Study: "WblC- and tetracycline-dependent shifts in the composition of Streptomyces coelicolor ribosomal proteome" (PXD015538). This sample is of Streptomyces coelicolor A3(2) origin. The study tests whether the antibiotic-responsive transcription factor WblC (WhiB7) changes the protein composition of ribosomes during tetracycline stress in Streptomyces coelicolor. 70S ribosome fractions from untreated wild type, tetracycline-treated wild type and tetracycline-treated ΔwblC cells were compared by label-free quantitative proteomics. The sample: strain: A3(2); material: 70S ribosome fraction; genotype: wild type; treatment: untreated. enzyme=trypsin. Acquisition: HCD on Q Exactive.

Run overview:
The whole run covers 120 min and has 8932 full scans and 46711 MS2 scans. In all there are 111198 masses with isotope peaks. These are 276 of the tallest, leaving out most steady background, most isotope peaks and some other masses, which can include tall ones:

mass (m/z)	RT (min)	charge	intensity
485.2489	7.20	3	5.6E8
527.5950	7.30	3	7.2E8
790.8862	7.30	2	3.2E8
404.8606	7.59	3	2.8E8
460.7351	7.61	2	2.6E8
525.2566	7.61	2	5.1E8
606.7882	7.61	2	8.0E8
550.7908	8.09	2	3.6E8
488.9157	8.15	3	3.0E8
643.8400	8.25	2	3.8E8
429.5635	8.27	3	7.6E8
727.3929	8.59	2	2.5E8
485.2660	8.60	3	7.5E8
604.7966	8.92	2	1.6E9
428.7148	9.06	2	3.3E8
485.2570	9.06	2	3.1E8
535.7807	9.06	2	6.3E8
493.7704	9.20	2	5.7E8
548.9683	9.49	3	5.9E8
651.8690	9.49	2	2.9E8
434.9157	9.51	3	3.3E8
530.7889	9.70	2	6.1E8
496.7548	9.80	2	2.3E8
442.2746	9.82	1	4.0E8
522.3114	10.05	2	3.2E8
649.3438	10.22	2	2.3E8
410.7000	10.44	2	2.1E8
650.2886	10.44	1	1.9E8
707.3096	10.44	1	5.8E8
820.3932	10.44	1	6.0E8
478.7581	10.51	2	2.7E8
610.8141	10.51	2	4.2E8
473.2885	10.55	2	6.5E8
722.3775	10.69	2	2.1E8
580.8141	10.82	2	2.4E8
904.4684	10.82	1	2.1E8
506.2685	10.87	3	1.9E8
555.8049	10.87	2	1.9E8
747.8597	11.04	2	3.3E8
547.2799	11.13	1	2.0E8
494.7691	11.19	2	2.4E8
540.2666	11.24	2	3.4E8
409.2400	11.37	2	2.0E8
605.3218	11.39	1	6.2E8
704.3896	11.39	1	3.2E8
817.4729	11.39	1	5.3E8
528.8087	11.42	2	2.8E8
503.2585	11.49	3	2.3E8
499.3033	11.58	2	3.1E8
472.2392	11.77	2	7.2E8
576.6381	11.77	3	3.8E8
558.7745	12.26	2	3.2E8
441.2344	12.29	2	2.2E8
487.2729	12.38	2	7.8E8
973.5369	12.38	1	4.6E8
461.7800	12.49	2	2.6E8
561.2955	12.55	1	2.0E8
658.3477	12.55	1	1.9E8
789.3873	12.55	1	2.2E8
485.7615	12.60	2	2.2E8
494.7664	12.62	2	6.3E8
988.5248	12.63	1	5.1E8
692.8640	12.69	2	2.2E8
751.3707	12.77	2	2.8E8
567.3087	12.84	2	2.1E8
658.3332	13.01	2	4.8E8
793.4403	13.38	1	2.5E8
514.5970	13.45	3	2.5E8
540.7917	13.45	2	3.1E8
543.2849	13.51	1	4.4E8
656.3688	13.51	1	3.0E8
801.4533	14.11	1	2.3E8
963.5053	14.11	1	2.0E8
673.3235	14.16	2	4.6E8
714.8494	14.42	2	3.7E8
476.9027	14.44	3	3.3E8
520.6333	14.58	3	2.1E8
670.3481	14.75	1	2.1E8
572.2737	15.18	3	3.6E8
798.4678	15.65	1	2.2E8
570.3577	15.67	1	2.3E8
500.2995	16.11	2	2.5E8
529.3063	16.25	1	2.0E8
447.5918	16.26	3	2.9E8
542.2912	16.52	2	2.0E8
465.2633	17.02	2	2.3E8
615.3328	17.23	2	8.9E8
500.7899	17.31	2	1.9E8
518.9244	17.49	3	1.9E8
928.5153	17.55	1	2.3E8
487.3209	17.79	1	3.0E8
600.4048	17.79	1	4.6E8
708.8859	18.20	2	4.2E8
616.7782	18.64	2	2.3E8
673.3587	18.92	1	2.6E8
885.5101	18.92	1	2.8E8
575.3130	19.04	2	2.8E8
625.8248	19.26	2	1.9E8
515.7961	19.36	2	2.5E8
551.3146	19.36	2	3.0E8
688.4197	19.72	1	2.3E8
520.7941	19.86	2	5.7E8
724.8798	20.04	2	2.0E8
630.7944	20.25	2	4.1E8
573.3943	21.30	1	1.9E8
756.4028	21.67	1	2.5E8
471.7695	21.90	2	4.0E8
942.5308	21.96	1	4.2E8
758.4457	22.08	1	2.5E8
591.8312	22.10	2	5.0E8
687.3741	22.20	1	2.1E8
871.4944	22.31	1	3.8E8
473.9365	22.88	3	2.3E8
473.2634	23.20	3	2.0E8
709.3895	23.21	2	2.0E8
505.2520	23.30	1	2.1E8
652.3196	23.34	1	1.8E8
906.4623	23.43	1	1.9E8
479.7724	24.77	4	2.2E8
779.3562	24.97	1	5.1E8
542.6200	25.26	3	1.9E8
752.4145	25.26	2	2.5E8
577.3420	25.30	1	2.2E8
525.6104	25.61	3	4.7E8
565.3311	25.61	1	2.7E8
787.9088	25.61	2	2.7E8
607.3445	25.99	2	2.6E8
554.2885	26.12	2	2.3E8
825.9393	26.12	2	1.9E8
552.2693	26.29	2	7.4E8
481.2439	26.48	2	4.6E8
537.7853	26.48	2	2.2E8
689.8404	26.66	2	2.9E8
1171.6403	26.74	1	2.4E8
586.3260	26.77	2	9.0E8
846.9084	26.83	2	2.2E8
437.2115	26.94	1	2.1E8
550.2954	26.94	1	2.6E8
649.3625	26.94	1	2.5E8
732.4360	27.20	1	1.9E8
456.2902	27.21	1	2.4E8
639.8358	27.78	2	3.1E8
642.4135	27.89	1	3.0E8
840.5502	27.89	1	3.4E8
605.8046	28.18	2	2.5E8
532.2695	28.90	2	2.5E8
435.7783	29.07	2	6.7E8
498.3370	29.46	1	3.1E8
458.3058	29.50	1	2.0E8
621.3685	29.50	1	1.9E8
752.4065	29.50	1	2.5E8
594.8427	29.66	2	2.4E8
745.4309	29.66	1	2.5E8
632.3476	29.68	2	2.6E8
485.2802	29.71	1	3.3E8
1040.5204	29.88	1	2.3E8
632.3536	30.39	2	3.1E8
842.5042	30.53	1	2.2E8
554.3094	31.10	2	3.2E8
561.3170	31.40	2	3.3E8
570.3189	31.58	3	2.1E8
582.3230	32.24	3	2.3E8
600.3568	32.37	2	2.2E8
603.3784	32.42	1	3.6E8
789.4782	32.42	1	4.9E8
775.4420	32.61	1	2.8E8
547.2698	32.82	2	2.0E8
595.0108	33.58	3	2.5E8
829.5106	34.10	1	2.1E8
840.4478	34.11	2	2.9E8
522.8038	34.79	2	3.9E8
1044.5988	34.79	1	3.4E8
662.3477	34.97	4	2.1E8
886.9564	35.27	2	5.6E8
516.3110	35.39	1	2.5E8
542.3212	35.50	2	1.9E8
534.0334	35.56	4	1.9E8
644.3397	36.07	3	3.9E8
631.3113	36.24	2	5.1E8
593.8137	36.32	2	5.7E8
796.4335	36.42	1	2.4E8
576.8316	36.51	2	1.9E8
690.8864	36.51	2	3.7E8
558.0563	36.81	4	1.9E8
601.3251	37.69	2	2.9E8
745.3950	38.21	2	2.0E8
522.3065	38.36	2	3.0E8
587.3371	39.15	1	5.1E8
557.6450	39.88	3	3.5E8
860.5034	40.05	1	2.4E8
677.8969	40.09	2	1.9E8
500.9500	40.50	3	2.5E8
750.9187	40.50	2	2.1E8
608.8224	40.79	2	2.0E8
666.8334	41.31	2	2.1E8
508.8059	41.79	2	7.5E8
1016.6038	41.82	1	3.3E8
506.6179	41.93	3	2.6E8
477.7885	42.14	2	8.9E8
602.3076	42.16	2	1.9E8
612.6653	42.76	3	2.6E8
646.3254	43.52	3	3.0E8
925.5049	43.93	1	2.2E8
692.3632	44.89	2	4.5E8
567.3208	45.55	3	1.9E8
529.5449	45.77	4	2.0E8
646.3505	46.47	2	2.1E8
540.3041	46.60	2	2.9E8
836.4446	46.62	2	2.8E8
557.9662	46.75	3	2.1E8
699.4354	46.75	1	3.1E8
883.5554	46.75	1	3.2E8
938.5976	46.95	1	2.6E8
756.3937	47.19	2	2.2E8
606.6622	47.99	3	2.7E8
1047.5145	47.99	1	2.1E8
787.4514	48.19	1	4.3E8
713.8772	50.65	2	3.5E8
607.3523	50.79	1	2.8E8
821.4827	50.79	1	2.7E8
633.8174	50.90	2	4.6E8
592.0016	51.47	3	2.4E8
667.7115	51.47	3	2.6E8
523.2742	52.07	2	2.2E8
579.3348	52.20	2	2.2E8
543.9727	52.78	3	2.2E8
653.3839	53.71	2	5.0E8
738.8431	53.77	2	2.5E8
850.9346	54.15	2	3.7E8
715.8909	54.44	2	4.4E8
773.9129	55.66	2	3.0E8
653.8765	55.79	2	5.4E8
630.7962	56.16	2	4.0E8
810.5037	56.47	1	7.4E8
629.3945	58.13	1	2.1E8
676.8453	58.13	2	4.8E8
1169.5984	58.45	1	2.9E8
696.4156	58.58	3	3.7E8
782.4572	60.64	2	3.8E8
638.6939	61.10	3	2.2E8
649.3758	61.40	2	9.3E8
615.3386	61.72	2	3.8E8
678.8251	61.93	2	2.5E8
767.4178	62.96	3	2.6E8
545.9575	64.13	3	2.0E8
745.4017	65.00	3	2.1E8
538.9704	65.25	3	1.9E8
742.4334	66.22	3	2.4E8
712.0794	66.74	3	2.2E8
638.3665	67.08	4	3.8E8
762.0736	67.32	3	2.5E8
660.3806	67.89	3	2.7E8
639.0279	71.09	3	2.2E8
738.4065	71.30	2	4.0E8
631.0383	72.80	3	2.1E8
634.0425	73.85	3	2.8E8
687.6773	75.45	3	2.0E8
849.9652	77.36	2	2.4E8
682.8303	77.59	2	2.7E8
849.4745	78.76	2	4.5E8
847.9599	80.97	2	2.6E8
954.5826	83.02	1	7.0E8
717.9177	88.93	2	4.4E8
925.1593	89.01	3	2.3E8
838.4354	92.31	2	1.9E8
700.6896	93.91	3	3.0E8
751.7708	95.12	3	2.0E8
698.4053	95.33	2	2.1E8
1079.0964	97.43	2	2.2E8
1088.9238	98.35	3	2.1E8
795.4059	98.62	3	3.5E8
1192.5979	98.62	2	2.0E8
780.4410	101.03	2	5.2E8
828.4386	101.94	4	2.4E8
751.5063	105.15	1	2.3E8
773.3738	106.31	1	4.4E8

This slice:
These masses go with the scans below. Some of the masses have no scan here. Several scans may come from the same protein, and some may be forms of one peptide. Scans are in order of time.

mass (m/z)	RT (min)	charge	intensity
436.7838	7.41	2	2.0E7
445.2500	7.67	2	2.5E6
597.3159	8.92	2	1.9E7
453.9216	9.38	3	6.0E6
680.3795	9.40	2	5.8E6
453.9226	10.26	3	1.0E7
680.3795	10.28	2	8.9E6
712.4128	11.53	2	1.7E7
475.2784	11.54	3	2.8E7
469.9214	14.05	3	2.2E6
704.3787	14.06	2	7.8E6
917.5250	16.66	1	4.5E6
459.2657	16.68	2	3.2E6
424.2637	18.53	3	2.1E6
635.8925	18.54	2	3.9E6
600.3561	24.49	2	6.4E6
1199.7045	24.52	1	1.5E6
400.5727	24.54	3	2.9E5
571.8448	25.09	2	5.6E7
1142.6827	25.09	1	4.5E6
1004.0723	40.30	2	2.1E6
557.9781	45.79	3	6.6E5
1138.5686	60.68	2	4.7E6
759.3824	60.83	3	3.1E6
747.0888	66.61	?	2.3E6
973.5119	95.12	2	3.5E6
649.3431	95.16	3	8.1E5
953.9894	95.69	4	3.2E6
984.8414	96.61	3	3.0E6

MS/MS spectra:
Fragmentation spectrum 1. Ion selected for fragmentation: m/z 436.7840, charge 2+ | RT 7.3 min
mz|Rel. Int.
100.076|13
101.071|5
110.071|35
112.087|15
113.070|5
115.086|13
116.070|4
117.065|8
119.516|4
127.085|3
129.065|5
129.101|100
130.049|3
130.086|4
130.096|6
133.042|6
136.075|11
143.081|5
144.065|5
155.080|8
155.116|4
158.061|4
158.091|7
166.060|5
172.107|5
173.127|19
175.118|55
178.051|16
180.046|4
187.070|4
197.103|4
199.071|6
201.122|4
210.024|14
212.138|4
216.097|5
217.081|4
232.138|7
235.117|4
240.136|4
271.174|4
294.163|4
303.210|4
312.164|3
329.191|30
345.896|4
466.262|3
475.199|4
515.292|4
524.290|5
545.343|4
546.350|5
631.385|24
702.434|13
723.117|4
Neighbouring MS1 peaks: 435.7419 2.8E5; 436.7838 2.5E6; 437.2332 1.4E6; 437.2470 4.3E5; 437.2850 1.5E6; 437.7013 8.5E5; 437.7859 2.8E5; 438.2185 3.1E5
Ions assigned: none made
Candidates: unidentified

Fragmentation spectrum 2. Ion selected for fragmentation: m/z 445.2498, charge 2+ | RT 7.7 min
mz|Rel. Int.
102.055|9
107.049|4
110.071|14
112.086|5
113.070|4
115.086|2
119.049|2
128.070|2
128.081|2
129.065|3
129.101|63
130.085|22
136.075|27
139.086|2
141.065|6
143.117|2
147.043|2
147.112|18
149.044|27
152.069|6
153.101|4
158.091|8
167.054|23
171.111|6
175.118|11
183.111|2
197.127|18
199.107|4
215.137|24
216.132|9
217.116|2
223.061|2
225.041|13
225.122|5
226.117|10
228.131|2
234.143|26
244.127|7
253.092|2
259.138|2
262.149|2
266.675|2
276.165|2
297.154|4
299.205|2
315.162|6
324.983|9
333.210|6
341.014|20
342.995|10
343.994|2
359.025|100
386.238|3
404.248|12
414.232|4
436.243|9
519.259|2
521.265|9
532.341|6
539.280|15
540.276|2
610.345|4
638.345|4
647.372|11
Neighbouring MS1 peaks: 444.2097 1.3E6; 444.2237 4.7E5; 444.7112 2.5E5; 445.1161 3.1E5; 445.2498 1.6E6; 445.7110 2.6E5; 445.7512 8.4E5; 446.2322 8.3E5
Ions assigned: 102.055 a1, 129.101 y1-H2O, 130.085 y1-NH3, 147.112 y1, 215.137 a2, 216.132 y2-H2O, 217.116 y2-NH3, 225.122 b2-H2O, 234.143 y2, 266.675 y5^2, 299.205 internal KAV, 315.162 internal DKA, 333.210 y3, 386.238 y4-H2O, 404.248 y4, 414.232 internal DKAV, 436.243 precursor-H2O^2, 532.341 y5, 539.280 b5-H2O, 638.345 b6-H2O, 647.372 y6
Candidates: {"ELDKAVSK": "98%"}
Source protein: Small ribosomal subunit protein bS20 (rpsT, Q9RDM3)

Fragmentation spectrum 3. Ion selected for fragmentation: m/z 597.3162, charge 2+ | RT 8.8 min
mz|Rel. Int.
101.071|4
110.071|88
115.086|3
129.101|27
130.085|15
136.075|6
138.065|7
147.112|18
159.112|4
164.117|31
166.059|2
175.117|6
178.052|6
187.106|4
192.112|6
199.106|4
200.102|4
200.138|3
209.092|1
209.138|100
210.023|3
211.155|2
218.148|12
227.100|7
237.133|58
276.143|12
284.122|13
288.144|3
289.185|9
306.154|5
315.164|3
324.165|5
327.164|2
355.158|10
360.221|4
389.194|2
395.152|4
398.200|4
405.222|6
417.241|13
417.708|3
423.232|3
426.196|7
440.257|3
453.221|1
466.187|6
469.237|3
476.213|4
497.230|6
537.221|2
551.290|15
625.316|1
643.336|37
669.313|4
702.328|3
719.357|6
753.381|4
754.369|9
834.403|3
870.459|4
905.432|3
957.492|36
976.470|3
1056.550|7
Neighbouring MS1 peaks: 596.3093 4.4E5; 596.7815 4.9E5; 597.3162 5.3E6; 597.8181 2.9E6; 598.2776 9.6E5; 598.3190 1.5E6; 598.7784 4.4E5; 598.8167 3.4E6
Ions assigned: 101.071 imm. Q, 110.071 imm. H, 129.101 y1-H2O, 130.085 y1-NH3, 147.112 y1, 159.112 internal VS-CO, 187.106 internal VS, 199.106 internal PE-CO, 200.102 internal GAA, 200.138 y2-H2O, 209.092 internal PE-H2O, 209.138 a2, 218.148 y2, 227.100 internal PE, 237.133 b2, 284.122 internal PEG, 289.185 y3, 306.154 b3-H2O, 315.164 internal SVQ, 324.165 b3, 355.158 internal QPE, 360.221 y4, 389.194 b7^2, 405.222 b4-H2O, 417.241 y5, 417.708 b8^2, 423.232 b4, 426.196 internal PEGAA, 453.221 b9^2, 497.230 internal PEGAAA, 551.290 b5, 643.336 y7, 753.381 y8-H2O, 754.369 y8-NH3, 834.403 b8, 870.459 y9, 905.432 b9, 957.492 y10, 976.470 b10, 1056.550 y11
Candidates: {"HVSVQPEGAAAK": "99%"}
Source protein: Conserved hypothetical membrane protein (SCO3967, Q93J39)

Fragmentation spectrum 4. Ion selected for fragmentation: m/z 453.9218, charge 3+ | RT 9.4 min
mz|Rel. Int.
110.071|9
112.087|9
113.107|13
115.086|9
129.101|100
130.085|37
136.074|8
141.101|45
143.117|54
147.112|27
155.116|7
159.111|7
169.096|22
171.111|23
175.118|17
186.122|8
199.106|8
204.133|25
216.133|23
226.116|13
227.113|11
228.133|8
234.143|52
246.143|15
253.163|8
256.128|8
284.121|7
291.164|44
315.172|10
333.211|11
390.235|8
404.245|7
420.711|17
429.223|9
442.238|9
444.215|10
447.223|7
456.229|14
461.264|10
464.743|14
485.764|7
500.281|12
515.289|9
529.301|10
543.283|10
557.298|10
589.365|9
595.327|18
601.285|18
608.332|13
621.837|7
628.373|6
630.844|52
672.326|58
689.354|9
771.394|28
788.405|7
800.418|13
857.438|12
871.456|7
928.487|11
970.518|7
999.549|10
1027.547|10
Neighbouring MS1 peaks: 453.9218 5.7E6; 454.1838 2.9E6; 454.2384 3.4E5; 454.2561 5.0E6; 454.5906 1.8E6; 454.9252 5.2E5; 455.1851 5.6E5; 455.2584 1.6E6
Against scan 2, this peptide measures about 470.26 Da heavier. Recurring here: scan 2's y1, y2, y3 and y4.
Ions assigned: 112.087 imm. R-NH3, 129.101 y1-H2O, 130.085 y1-NH3, 143.117 a2, 147.112 y1, 171.111 b2, 216.133 y2-H2O, 234.143 y2, 315.172 internal ASR, 333.211 y3, 404.245 y4, 444.215 internal ASRE, 515.289 a5, 543.283 b5, 589.365 y5, 595.327 y10^2, 621.837 y11-H2O^2, 630.844 y11^2, 771.394 b7, 999.549 a9, 1027.547 b9
Candidates: {"VASRELDK[Carbamidomethyl]AVSK": "70%"}
Source protein: Small ribosomal subunit protein bS20 (rpsT, Q9RDM3), if the peptide is right

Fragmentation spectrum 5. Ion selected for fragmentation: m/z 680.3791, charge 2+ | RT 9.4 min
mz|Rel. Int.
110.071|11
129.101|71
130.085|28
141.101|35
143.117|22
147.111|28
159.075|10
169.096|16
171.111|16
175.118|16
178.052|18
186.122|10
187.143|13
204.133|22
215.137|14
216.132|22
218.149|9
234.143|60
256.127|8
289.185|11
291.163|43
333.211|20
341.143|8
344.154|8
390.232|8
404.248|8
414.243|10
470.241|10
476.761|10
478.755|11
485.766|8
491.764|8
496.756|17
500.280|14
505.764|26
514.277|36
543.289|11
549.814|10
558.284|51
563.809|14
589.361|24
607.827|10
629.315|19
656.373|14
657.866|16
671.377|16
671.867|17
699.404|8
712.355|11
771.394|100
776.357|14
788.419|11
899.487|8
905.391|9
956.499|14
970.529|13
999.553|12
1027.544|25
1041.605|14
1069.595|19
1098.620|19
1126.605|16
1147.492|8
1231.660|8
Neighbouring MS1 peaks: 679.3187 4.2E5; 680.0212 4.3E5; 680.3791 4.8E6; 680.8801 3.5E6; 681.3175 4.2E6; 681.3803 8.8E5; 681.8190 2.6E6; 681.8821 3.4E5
Against scan 2, the neutral mass is about 470.26 Da heavier. Recurring here: scan 2's y1, y2, y3 and y4.
Ions assigned: 129.101 y1-H2O, 130.085 y1-NH3, 143.117 a2, 147.111 y1, 159.075 internal AS, 171.111 b2, 216.132 y2-H2O, 234.143 y2, 333.211 y3, 404.248 y4, 414.243 b4, 470.241 b8-NH3^2, 478.755 b8^2, 505.764 b9-NH3^2, 514.277 b9^2, 543.289 b5, 563.809 b10^2, 589.361 y5, 656.373 b6, 671.377 precursor-H2O^2, 671.867 precursor-NH3^2, 771.394 b7, 956.499 b8, 999.553 a9, 1027.544 b9, 1098.620 a10, 1126.605 b10
Candidates: {"VASRELDK[Carbamidomethyl]AVSK": "90%"}
Source protein: Small ribosomal subunit protein bS20 (rpsT, Q9RDM3)

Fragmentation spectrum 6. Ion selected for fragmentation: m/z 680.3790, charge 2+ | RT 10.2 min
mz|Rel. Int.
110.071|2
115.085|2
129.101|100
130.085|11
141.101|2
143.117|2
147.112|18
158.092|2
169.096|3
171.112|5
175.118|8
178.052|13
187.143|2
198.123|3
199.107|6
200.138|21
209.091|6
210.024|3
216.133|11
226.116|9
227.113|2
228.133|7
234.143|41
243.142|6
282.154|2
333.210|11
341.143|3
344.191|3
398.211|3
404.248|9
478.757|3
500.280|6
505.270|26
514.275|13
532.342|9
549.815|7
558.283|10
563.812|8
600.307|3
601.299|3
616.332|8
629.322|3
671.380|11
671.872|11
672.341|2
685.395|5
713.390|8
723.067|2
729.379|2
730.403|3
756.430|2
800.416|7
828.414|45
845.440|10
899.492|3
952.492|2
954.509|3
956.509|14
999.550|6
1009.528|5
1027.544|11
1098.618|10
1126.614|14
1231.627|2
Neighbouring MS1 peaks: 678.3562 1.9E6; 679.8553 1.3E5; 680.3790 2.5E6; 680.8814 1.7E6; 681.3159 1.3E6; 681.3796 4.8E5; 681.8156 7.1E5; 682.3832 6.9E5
Same precursor as scan 5. A modification may sit on another residue here, which would move the fragments between the two sites. Recurring here: that scan's b9, b9^2, b10, b10^2, y1, y2, y3 and y4.
Ions assigned: 129.101 a1, 130.085 y1-NH3, 143.117 internal AV-CO, 147.112 y1, 171.112 internal AV, 200.138 a2, 216.133 y2-H2O, 228.133 b2, 234.143 y2, 333.210 y3, 404.248 y4, 478.757 b8^2, 505.270 b9-H2O^2, 514.275 b9^2, 532.342 y5, 563.812 b10^2, 600.307 b5, 671.380 precursor-H2O^2, 671.872 precursor-NH3^2, 685.395 a6, 713.390 b6, 800.416 a7, 828.414 b7, 956.509 b8, 999.550 a9, 1009.528 b9-H2O, 1027.544 b9, 1098.618 a10, 1126.614 b10
Candidates: {"[Carbamidomethyl]-VASRELDKAVSK": "65%"}
Source protein: Small ribosomal subunit protein bS20 (rpsT, Q9RDM3), if the peptide is right

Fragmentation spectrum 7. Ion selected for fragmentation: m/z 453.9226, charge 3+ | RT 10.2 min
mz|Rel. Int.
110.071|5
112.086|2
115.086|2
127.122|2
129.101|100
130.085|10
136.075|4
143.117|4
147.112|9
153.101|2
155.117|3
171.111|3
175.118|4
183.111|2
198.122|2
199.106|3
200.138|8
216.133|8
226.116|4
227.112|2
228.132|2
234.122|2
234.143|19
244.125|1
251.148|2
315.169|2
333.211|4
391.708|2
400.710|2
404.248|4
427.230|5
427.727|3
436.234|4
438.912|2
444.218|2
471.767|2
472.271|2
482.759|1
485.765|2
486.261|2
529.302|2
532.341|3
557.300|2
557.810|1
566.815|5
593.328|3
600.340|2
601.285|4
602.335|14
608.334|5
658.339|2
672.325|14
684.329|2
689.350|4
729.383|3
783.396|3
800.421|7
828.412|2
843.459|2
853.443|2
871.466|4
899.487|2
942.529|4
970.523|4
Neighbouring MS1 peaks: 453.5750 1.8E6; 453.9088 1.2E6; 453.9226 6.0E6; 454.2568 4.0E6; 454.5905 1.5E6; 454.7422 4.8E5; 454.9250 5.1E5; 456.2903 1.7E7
The same neutral mass as scan 5, at another charge. A modification may sit on another residue here, which would move the fragments between the two sites. Recurring here: that scan's y1, y2, y3 and y4.
Ions assigned: 112.086 imm. R-NH3, 129.101 a1, 130.085 y1-NH3, 143.117 internal AV-CO, 147.112 y1, 171.111 internal AV, 200.138 a2, 216.133 y2-H2O, 228.132 b2, 234.143 y2, 333.211 y3, 404.248 y4, 444.218 internal ASRE, 486.261 internal SREL, 532.341 y5, 557.810 y10-H2O^2, 566.815 y10^2, 593.328 y11-H2O^2, 602.335 y11^2, 800.421 a7, 828.412 b7
Candidates: {"[Carbamidomethyl]-VASRELDKAVSK": "85%"}
Source protein: Small ribosomal subunit protein bS20 (rpsT, Q9RDM3)

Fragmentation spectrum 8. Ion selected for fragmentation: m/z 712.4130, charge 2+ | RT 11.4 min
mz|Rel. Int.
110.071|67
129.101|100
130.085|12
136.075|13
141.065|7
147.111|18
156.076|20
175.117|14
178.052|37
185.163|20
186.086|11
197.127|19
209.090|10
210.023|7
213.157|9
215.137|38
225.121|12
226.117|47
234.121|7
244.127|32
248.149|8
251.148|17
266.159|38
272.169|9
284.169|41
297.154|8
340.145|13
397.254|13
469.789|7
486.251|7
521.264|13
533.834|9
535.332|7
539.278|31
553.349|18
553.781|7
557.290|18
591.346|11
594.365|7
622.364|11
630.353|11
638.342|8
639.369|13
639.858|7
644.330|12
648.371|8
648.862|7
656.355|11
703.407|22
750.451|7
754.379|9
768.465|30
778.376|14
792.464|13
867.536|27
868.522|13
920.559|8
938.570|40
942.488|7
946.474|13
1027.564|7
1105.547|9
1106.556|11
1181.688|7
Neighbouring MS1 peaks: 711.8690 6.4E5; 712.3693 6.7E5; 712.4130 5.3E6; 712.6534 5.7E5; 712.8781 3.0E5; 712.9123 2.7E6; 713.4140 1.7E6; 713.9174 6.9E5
Compared with scan 2, the neutral mass is about 534.33 Da heavier. The peaks in common include scan 2's y1. Shifted by that mass, divided by the ion's charge: scan 2's y2 to 768.465 (y7 here), y3 to 867.536 (y8 here), y4 to 938.570 (y9 here), y5^2 to 533.834 (y10^2 here), y6 to 1181.688 (y11 here).
Ions assigned: 110.071 imm. H, 129.101 y1-H2O, 130.085 y1-NH3, 147.111 y1, 185.163 internal VI-CO, 213.157 internal VI, 215.137 a2, 225.121 b2-H2O, 244.127 internal DK, 251.148 internal IH, 266.159 y2-H2O, 284.169 y2, 340.145 b3-H2O, 397.254 y3, 469.789 y9^2, 486.251 b4, 533.834 y10^2, 539.278 b5-H2O, 557.290 b5, 591.346 y11^2, 630.353 b12-H2O^2, 638.342 b6-H2O, 656.355 b6, 703.407 precursor-H2O^2, 750.451 y7-H2O, 768.465 y7, 867.536 y8, 920.559 y9-H2O, 938.570 y9, 1027.564 b10, 1181.688 y11
Candidates: {"ELDKAVSKGVIHK": "99%"}
Source protein: Small ribosomal subunit protein bS20 (rpsT, Q9RDM3)

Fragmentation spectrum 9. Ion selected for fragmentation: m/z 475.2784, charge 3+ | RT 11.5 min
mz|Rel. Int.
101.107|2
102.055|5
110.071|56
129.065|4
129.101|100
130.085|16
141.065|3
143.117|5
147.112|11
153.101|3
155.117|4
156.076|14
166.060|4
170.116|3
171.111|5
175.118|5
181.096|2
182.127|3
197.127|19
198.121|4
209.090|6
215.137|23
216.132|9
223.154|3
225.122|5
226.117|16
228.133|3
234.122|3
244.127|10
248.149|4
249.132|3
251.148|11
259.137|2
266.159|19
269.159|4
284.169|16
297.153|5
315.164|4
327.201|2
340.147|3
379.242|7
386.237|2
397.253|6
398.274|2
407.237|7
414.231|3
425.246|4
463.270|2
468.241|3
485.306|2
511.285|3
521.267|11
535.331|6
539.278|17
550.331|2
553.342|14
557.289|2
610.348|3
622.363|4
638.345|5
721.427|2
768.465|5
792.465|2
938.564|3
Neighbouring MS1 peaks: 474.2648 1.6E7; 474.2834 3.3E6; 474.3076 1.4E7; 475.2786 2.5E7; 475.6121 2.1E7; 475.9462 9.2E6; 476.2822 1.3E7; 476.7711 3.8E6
The same neutral mass as scan 8, at another charge and at about the same time. The peaks in common include that scan's b5, y1, y2, y3, y7 and y9.
Ions assigned: 101.107 imm. K, 102.055 a1, 110.071 imm. H, 129.101 y1-H2O, 130.085 y1-NH3, 147.112 y1, 215.137 a2, 225.122 b2-H2O, 266.159 y2-H2O, 284.169 y2, 315.164 internal DKA, 340.147 b3-H2O, 379.242 y3-H2O, 386.237 internal KAVS, 397.253 y3, 398.274 internal KGVI, 407.237 internal GVIH, 414.231 internal DKAV, 468.241 b4-H2O, 539.278 b5-H2O, 553.342 y5, 557.289 b5, 638.345 b6-H2O, 768.465 y7, 938.564 y9
Candidates: {"ELDKAVSKGVIHK": "99%"}
Source protein: Small ribosomal subunit protein bS20 (rpsT, Q9RDM3)

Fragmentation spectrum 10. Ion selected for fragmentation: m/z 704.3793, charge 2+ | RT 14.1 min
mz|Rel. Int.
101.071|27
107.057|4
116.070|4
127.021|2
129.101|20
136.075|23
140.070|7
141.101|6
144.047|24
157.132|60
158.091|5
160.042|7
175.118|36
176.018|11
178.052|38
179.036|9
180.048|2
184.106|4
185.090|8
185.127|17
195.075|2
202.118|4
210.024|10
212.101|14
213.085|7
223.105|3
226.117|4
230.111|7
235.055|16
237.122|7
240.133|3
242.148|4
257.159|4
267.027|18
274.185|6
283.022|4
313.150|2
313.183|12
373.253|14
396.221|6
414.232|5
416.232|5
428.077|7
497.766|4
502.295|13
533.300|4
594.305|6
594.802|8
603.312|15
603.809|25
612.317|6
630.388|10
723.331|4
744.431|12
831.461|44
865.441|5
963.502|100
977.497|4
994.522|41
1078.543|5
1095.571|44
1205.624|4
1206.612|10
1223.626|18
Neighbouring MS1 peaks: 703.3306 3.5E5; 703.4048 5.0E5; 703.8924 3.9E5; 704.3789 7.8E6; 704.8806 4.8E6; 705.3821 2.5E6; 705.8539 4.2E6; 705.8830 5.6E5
Ions assigned: 101.071 imm. Q, 136.075 imm. Y, 157.132 a2, 158.091 y1-NH3, 175.118 y1, 185.127 b2, 202.118 internal QT-CO, 212.101 internal QT-H2O, 230.111 internal QT, 242.148 internal IQ, 257.159 y2-NH3, 274.185 y2, 313.183 b3, 373.253 y3, 396.221 b4-H2O, 414.232 b4, 416.232 y7^2, 497.766 y8^2, 502.295 y4, 603.312 y10-H2O^2, 603.809 y10-NH3^2, 612.317 y10^2, 630.388 y5, 744.431 y6, 831.461 y7, 977.497 y8-NH3, 994.522 y8, 1078.543 y9-NH3, 1095.571 y9, 1205.624 y10-H2O, 1206.612 y10-NH3, 1223.626 y10
Candidates: {"AIQTYSNKEVVR": "99%"}
Source protein: Conserved hypothetical membrane protein (SCO3967, Q93J39)

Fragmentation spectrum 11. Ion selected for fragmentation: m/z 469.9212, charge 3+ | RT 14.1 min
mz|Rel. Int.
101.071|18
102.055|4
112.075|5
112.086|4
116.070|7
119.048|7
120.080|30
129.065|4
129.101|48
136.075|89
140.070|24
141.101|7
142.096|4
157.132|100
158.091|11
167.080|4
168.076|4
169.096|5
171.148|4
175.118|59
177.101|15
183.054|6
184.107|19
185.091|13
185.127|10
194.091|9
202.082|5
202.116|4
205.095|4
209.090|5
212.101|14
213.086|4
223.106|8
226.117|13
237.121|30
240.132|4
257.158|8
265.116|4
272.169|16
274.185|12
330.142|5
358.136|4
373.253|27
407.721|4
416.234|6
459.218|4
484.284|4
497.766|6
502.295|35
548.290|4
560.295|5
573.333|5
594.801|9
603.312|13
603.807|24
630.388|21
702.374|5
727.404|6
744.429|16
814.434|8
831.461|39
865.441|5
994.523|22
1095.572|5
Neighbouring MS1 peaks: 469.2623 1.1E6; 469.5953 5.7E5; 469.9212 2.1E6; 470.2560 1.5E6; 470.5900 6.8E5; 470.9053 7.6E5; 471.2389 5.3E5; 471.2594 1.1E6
Same neutral mass as scan 10, at another charge and at about the same time. The peaks in common include scan 10's y4, y5, y6, y7, y7^2, y8, y8^2 and y9.
Ions assigned: 101.071 imm. Q, 102.055 imm. E, 112.086 imm. R-NH3, 136.075 imm. Y, 157.132 a2, 158.091 y1-NH3, 175.118 y1, 185.127 b2, 202.082 internal SN, 237.121 internal TY-CO, 257.158 y2-NH3, 265.116 internal TY, 274.185 y2, 373.253 y3, 407.721 y7-NH3^2, 416.234 y7^2, 459.218 internal SNKE, 484.284 y4-H2O, 497.766 y8^2, 502.295 y4, 548.290 y9^2, 603.312 y10-H2O^2, 603.807 y10-NH3^2, 630.388 y5, 727.404 y6-NH3, 744.429 y6, 814.434 y7-NH3, 831.461 y7, 994.523 y8, 1095.572 y9
Candidates: {"AIQTYSNKEVVR": "99%"}
Source protein: Conserved hypothetical membrane protein (SCO3967, Q93J39)

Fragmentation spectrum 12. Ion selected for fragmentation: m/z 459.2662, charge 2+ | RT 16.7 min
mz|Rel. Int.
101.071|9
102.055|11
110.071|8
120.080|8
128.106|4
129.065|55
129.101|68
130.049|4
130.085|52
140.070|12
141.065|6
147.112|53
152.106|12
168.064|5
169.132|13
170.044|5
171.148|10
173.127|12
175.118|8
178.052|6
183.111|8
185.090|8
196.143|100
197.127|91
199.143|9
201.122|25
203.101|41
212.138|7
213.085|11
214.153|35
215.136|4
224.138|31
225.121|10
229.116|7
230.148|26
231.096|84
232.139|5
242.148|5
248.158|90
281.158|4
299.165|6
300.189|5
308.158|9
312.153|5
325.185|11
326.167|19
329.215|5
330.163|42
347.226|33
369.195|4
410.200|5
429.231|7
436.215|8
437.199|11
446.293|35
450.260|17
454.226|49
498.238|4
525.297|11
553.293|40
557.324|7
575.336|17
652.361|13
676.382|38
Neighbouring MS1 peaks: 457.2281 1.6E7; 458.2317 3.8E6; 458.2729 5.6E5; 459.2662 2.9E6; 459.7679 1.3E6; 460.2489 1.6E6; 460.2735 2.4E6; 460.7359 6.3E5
Ions assigned: 101.071 a1, 102.055 imm. E, 129.101 y1-H2O, 130.085 y1-NH3, 147.112 y1, 171.148 internal VV-CO, 173.127 internal VT-CO, 183.111 internal VT-H2O, 199.143 internal VV, 201.122 internal VT, 203.101 internal TE-CO, 213.085 internal TE-H2O, 214.153 a2, 215.136 y4-NH3^2, 224.138 b2-H2O, 225.121 b2-NH3, 229.116 internal EV, 230.148 y2-H2O, 231.096 internal TE, 242.148 b2, 248.158 y2, 300.189 internal VVT, 312.153 internal TEV-H2O, 325.185 b3-H2O, 326.167 b3-NH3, 329.215 y3-H2O, 330.163 internal TEV, 347.226 y3, 429.231 internal TEVV, 446.293 y4, 450.260 precursor-H2O^2, 454.226 b4-H2O, 553.293 b5-H2O, 557.324 y5-H2O, 575.336 y5, 652.361 b6-H2O, 676.382 y6
Candidates: {"QITEVVTK": "99%"}
Source protein: Conserved hypothetical membrane protein (SCO3967, Q93J39)

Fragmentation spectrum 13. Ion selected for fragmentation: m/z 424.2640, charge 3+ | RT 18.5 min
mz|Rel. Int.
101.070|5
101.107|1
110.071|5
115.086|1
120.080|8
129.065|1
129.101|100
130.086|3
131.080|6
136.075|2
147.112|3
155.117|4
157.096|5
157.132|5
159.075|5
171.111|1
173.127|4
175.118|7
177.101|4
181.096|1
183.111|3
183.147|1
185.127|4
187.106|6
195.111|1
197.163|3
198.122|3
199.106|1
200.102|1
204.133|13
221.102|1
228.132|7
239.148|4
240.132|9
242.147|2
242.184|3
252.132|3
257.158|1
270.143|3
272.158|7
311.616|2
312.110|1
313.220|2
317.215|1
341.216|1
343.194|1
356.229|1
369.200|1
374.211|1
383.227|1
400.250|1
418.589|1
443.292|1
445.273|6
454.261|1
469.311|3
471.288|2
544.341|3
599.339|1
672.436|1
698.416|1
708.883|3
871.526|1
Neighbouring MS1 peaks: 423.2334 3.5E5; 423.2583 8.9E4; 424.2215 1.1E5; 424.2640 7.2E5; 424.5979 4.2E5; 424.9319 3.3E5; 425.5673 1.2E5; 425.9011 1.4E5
Ions assigned: 101.070 imm. Q, 101.107 a1, 187.106 y2-NH3, 198.122 b2-H2O, 199.106 b2-NH3, 204.133 y2, 270.143 b3-NH3, 317.215 y3, 383.227 b4-NH3, 400.250 b4, 418.589 precursor-NH3^3, 443.292 a5, 445.273 y5, 454.261 b5-NH3, 471.288 b5, 544.341 y6, 599.339 b6, 672.436 y7, 871.526 y9
Candidates: {"KSALAQKVGALKG": "99%"}
Source protein: Small ribosomal subunit protein bS20 (rpsT, Q9RDM3)

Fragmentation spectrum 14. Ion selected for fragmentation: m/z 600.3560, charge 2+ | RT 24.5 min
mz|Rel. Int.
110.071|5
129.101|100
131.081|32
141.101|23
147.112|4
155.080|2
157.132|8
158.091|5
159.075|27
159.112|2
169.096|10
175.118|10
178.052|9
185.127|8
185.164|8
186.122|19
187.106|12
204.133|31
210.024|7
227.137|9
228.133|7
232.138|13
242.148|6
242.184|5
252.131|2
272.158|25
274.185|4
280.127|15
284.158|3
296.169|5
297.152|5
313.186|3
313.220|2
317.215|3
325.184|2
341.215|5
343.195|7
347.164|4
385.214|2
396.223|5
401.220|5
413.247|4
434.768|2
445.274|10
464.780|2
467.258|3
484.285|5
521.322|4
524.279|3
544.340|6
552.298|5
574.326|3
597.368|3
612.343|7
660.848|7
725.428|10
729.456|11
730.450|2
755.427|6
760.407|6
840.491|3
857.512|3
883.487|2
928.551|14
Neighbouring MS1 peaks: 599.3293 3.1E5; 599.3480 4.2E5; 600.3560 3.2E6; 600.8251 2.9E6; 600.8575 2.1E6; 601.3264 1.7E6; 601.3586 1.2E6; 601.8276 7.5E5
Compared with scan 13, this peptide measures about 71.07 Da lighter. Shared peaks include scan 13's y2, y3, y5 and y6.
Ions assigned: 131.081 a2, 159.075 b2, 186.122 y2-H2O, 187.106 y2-NH3, 204.133 y2, 228.133 internal VGA, 242.148 internal GAL, 272.158 b3, 313.186 internal LAQ, 313.220 internal ALK, 317.215 y3, 325.184 b4-H2O, 341.215 internal VGAL, 343.195 b4, 385.214 internal AQK[Carbamidomethyl], 413.247 internal QK[Carbamidomethyl]V, 445.274 y5, 464.780 y9^2, 484.285 internal AQK[Carbamidomethyl]V, 521.322 y10^2, 544.340 y6, 729.456 y7, 755.427 b7, 840.491 y8-NH3, 857.512 y8, 883.487 b9, 928.551 y9
Candidates: {"SALAQK[Carbamidomethyl]VGALKG": "90%"}
Source protein: Small ribosomal subunit protein bS20 (rpsT, Q9RDM3)

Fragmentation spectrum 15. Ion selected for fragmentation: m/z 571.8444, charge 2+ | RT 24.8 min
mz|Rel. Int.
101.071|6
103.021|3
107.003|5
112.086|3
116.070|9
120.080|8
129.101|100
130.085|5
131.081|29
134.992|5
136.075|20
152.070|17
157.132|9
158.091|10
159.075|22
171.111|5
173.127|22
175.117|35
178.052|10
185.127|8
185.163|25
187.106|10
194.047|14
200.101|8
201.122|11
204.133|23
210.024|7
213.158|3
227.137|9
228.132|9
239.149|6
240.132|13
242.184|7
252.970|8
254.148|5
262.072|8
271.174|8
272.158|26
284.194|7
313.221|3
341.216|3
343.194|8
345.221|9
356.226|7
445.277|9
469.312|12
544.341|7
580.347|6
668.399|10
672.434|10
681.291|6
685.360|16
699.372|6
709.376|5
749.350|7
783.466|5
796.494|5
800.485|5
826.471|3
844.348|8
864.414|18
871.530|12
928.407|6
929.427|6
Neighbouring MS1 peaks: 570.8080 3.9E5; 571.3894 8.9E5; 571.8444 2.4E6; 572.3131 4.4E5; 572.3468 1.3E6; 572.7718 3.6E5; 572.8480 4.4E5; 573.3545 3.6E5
Compared with scan 14, this peptide measures about 57.02 Da lighter. The peaks in common include scan 14's b2, b3, b4, y2, y5 and y6. Moved by the same mass: that scan's b9 to 826.471, y7 to 672.434, y8 to 800.485, y9 to 871.530.
Ions assigned: 101.071 imm. Q, 131.081 a2, 159.075 b2, 187.106 y2-NH3, 204.133 y2, 228.132 internal VGA, 254.148 b3-H2O, 272.158 b3, 313.221 internal ALK, 341.216 internal VGAL, 343.194 b4, 356.226 internal QKV, 445.277 y5, 544.341 y6, 672.434 y7, 783.466 y8-NH3, 800.485 y8, 826.471 b9, 871.530 y9
Candidates: {"SALAQKVGALKG": "99%"}
Source protein: Small ribosomal subunit protein bS20 (rpsT, Q9RDM3)

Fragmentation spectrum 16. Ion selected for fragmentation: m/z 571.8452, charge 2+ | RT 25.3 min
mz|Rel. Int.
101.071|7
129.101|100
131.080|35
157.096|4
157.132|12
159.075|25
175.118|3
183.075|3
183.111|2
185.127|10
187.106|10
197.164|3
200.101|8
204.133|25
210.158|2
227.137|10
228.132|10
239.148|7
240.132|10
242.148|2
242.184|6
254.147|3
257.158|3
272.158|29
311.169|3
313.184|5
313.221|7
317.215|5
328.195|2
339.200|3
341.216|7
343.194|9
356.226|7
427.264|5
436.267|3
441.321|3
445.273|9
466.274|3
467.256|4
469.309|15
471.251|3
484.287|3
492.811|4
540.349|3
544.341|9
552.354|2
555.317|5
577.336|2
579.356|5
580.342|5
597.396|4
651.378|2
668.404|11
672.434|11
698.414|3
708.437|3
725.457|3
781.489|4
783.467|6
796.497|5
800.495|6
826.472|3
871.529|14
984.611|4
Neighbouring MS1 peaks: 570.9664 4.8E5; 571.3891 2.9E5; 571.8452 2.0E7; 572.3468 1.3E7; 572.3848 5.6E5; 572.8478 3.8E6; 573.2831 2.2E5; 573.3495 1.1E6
The same precursor as scan 15. Recurring here: that scan's b4, b9, y2, y5, y6, y7, y8 and y9.
Ions assigned: 101.071 imm. Q, 129.101 internal VG-CO, 131.080 a2, 157.096 internal VG, 157.132 internal AL-CO, 159.075 b2, 185.127 internal AL, 187.106 y2-NH3, 200.101 internal AQ, 204.133 y2, 228.132 internal VGA, 242.148 internal GAL, 242.184 internal LK, 254.147 b3-H2O, 257.158 internal QK, 272.158 b3, 313.184 internal LAQ, 313.221 internal ALK, 317.215 y3, 328.195 internal AQK, 341.216 internal VGAL, 343.194 b4, 356.226 internal QKV, 427.264 internal AQKV, 436.267 y9^2, 445.273 y5, 471.251 b5, 492.811 y10^2, 544.341 y6, 672.434 y7, 698.414 b7, 783.467 y8-NH3, 800.495 y8, 826.472 b9, 871.529 y9, 984.611 y10
Candidates: {"SALAQKVGALKG": "99%"}
Source protein: Small ribosomal subunit protein bS20 (rpsT, Q9RDM3)

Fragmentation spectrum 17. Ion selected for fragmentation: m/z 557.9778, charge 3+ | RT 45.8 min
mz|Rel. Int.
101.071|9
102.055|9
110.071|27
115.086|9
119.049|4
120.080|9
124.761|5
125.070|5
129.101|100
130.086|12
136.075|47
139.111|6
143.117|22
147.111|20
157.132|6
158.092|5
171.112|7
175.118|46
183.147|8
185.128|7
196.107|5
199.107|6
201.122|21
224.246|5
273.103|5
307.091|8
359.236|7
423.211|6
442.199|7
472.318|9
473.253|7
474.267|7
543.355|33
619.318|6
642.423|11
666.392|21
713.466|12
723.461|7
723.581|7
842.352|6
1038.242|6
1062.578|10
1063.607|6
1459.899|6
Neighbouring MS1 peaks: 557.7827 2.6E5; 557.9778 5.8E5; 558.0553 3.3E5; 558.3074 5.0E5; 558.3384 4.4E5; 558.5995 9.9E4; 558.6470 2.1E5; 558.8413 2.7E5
Ions assigned: 102.055 imm. E, 110.071 imm. H, 158.092 y1-NH3, 175.118 y1, 359.236 y3, 472.318 y4, 474.267 y9-H2O^2, 543.355 y5, 642.423 y6, 666.392 y12^2, 713.466 y7
Candidates: {"NPEIRPHDAVALLAR": "99%"}
Source protein: non-specific serine/threonine protein kinase (pkaF, Q9S2N3)

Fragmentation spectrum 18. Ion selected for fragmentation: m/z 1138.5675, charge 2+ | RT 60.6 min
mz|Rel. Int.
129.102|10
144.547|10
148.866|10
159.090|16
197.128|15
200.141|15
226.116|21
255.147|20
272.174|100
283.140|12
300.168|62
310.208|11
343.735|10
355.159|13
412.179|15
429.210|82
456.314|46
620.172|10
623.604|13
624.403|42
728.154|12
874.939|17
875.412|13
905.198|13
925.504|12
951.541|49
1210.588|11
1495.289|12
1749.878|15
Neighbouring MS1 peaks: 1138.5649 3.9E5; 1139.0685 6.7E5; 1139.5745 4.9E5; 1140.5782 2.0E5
Ions assigned: 129.102 y1-H2O, 159.090 imm. W, 197.128 internal VP, 226.116 internal PQ, 272.174 a2, 300.168 b2, 310.208 internal PVL, 355.159 internal PQE, 412.179 internal PQEG, 429.210 b3, 456.314 y4, 624.403 y6, 874.939 y16^2, 951.541 y9
Candidates: {"WIEVPQEGQEEPETPAPVLK": "90%"}
Source protein: Conserved hypothetical membrane protein (SCO3967, Q93J39)

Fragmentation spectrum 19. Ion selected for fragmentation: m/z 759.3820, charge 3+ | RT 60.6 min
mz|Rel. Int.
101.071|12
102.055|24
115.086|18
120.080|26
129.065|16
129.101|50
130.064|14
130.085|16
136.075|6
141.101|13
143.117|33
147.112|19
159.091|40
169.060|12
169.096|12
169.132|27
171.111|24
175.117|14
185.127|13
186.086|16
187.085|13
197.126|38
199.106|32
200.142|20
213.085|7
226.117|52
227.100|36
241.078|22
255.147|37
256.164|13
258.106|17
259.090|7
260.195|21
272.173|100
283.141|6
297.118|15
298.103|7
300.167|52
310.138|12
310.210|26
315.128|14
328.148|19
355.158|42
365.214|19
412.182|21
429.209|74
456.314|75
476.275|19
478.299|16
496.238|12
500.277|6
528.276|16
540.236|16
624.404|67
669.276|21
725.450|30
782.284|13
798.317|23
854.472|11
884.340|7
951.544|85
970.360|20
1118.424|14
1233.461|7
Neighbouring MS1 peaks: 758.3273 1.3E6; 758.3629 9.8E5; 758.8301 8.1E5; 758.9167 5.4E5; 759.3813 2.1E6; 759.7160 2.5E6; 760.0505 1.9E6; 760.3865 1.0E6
Same neutral mass as scan 18, in a different charge state and at about the same time. Recurring here: that scan's b2, b3, y4, y6 and y9.
Ions assigned: 101.071 imm. Q, 102.055 imm. E, 129.101 y1-H2O, 130.085 y1-NH3, 147.112 y1, 159.091 imm. W, 260.195 y2, 272.173 a2, 297.118 internal QEG-H2O, 300.167 b2, 310.138 internal PET-H2O, 310.210 internal PVL, 315.128 internal QEG, 328.148 internal PET, 355.158 internal PQE, 365.214 internal PAPV, 412.182 internal PQEG, 429.209 b3, 456.314 y4, 476.275 y9^2, 478.299 internal PAPVL, 496.238 internal PETPA, 528.276 b4, 540.236 internal PQEGQ, 624.404 y6, 669.276 internal PQEGQE, 725.450 y7, 951.544 y9
Candidates: {"WIEVPQEGQEEPETPAPVLK": "90%"}
Source protein: Conserved hypothetical membrane protein (SCO3967, Q93J39)

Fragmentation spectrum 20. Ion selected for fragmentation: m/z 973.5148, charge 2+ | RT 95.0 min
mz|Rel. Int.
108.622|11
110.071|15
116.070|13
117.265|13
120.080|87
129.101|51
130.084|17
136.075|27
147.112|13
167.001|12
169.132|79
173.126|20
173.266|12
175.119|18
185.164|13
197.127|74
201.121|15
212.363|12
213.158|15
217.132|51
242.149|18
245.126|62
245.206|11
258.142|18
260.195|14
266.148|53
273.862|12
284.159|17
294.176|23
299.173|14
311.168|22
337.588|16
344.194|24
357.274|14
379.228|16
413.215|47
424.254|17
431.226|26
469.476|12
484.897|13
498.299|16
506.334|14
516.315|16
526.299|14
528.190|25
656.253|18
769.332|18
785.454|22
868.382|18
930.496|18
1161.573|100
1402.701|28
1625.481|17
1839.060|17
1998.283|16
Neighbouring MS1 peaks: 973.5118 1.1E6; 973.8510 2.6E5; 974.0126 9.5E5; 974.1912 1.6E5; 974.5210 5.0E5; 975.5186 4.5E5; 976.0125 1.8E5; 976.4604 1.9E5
Ions assigned: 120.080 imm. F, 129.101 y1-H2O, 130.084 y1-NH3, 147.112 y1, 217.132 a2, 242.149 internal IGA, 245.126 b2, 258.142 internal SIG, 266.148 internal PVS-H2O, 284.159 internal PVS, 294.176 y2, 344.194 b3, 413.215 b4-H2O, 431.226 b4, 506.334 y4, 526.299 b5-H2O, 528.190 internal PEDAD, 785.454 b8, 1161.573 y10, 1402.701 y13
Candidates: {"FPVSIGALPEDADQLVFK": "90%"}
Source protein: Conserved hypothetical membrane protein (SCO3967, Q93J39)

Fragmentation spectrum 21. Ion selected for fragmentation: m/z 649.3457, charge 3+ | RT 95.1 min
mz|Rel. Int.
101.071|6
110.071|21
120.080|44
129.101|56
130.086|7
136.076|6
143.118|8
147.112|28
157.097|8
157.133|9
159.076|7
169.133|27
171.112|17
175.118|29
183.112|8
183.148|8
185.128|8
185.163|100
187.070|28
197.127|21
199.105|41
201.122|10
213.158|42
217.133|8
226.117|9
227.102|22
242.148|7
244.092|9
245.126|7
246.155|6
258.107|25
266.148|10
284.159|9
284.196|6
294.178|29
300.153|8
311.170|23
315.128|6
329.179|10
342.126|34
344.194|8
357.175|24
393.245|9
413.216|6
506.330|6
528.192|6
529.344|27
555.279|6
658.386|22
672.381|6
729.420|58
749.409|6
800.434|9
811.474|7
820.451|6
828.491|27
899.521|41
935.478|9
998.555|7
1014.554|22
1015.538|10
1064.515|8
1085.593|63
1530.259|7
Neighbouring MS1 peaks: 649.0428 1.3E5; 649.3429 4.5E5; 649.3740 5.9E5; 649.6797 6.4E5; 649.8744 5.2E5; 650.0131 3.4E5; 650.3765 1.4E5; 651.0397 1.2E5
Same neutral mass as scan 20, at another charge and at about the same time. Recurring here: scan 20's b2, b3, y1, y2 and y4.
Ions assigned: 101.071 imm. Q, 120.080 imm. F, 129.101 y1-H2O, 130.086 y1-NH3, 147.112 y1, 197.127 y3^2, 217.133 a2, 245.126 b2, 294.178 y2, 344.194 b3, 393.245 y3, 413.216 b4-H2O, 506.330 y4, 749.409 y6, 820.451 y7, 935.478 y8, 1064.515 y9
Candidates: {"FPVSIGALPEDADQLVFK": "99%"}
Source protein: Conserved hypothetical membrane protein (SCO3967, Q93J39)
Probable second peptide in the scan: VIADAVAEGLIAR [z=2] - 175.118 y1, 213.158 b2, 246.155 y2, 284.196 b3, 529.344 y5, 658.386 y6, 729.420 y7, 828.491 y8, 899.521 y9, 1014.554 y10, 1085.593 y11

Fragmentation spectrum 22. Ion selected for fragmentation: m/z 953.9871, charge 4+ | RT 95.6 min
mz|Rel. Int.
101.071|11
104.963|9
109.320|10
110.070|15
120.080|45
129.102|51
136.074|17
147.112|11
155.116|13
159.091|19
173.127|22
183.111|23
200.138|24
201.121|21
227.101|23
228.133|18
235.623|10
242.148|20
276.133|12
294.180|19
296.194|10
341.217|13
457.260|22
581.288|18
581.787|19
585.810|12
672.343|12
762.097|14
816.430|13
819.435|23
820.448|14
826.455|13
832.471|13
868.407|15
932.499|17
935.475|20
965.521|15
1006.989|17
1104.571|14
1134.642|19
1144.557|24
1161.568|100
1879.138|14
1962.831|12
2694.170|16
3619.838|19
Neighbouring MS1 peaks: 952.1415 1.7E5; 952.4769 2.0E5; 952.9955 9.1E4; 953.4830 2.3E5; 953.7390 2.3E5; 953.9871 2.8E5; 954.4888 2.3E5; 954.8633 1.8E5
Ions assigned: 101.071 imm. Q, 120.080 imm. F, 129.102 y1-H2O, 136.074 imm. Y, 147.112 y1, 159.091 imm. W, 173.127 a2, 183.111 b2-H2O, 201.121 b2, 227.101 internal EP, 242.148 internal QL, 276.133 internal FQ, 294.180 y2, 341.217 internal QLV, 581.288 y10^2, 581.787 y10^2 13C, 820.448 y7, 935.475 y8, 965.521 y26^3, 1104.571 b20^2, 1144.557 b11, 1161.568 y10
Candidates: {"VTWTADGKGVEPGYFQKFPVSIGALPEDADQLVFK selected as M+3": "85%", "VTWTADGKGVEPGYFQ[Deamidated]KFPVSIGALPEDADQLVFK selected as M+2": "5%"}
Deamidation and a 13C precursor both add about 1 Da.
Source protein: Conserved hypothetical membrane protein (SCO3967, Q93J39)

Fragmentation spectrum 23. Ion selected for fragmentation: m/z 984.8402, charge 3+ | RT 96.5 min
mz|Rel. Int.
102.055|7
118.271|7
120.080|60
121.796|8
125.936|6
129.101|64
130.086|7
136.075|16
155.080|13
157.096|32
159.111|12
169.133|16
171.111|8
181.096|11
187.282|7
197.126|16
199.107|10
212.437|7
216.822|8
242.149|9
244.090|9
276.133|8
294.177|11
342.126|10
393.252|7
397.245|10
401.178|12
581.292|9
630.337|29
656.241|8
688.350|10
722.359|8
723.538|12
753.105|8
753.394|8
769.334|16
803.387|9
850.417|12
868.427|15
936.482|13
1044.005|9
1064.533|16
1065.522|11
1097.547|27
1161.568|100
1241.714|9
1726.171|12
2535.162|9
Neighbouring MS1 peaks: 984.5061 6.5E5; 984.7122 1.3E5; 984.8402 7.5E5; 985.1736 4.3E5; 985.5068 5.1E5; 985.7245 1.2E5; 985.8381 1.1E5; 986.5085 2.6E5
Ions assigned: 102.055 imm. E, 120.080 imm. F, 129.101 a2, 130.086 y1-NH3, 136.075 imm. Y, 155.080 internal PG, 157.096 b2, 171.111 internal IG, 197.126 y3^2, 242.149 internal QL, 244.090 internal DQ, 276.133 internal FQ, 294.177 y2, 342.126 internal PED, 393.252 y3, 581.292 y10^2, 1064.533 y9, 1161.568 y10
Candidates: {"GVEPGYFQKFPVSIGALPEDADQLVFK selected as M+1": "60%"}
Source protein: Conserved hypothetical membrane protein (SCO3967, Q93J39), if the peptide is right

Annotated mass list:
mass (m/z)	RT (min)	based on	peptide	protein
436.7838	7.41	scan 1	no label	-
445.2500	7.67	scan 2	ELDKAVSK	rpsT
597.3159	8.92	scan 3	HVSVQPEGAAAK	Conserved hypothetical membrane protein (Q93J39)
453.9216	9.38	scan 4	VASRELDK[Carbamidomethyl]AVSK (uncertain)	rpsT, if the peptide is right
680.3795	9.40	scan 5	VASRELDK[Carbamidomethyl]AVSK	rpsT
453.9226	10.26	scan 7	[Carbamidomethyl]-VASRELDKAVSK	rpsT
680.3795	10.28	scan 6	[Carbamidomethyl]-VASRELDKAVSK (uncertain)	rpsT, if the peptide is right
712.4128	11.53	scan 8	ELDKAVSKGVIHK	rpsT
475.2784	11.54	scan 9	ELDKAVSKGVIHK	rpsT
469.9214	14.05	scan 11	AIQTYSNKEVVR	Conserved hypothetical membrane protein (Q93J39)
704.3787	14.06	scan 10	AIQTYSNKEVVR	Conserved hypothetical membrane protein (Q93J39)
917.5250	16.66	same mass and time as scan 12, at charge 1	QITEVVTK	Conserved hypothetical membrane protein (Q93J39)
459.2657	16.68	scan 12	QITEVVTK	Conserved hypothetical membrane protein (Q93J39)
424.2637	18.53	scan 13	KSALAQKVGALKG	rpsT
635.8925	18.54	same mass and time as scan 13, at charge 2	KSALAQKVGALKG	rpsT
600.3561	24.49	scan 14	SALAQK[Carbamidomethyl]VGALKG	rpsT
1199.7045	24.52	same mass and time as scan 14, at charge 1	SALAQK[Carbamidomethyl]VGALKG	rpsT
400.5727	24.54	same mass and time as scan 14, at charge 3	SALAQK[Carbamidomethyl]VGALKG	rpsT
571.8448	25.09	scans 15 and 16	SALAQKVGALKG	rpsT
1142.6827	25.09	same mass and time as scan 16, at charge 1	SALAQKVGALKG	rpsT
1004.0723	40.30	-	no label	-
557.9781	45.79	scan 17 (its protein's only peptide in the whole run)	NPEIRPHDAVALLAR	pkaF (rests on one peptide)
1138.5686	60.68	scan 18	WIEVPQEGQEEPETPAPVLK	Conserved hypothetical membrane protein (Q93J39)
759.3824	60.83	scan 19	WIEVPQEGQEEPETPAPVLK	Conserved hypothetical membrane protein (Q93J39)
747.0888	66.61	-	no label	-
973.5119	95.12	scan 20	FPVSIGALPEDADQLVFK	Conserved hypothetical membrane protein (Q93J39)
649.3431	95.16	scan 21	FPVSIGALPEDADQLVFK	Conserved hypothetical membrane protein (Q93J39)
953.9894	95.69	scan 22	VTWTADGKGVEPGYFQKFPVSIGALPEDADQLVFK selected as M+3	Conserved hypothetical membrane protein (Q93J39)
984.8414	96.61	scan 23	GVEPGYFQKFPVSIGALPEDADQLVFK selected as M+1 (uncertain)	Conserved hypothetical membrane protein (Q93J39), if the peptide is right

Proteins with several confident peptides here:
- Scans 2, 5, 7, 8, 9, 13, 14, 15 and 16: 5 peptides of Small ribosomal subunit protein bS20 (rpsT, Q9RDM3). These scans cover residues 53-69 and 76-88 of its 88 residues. Scans 4 and 6 may belong here too.
- Scans 3, 10, 11, 12, 18, 19, 20, 21 and 22: 6 peptides of Conserved hypothetical membrane protein (SCO3967, Q93J39). These scans cover residues 27-38 and 100-174 of its 253 residues. Scan 23 may belong here too.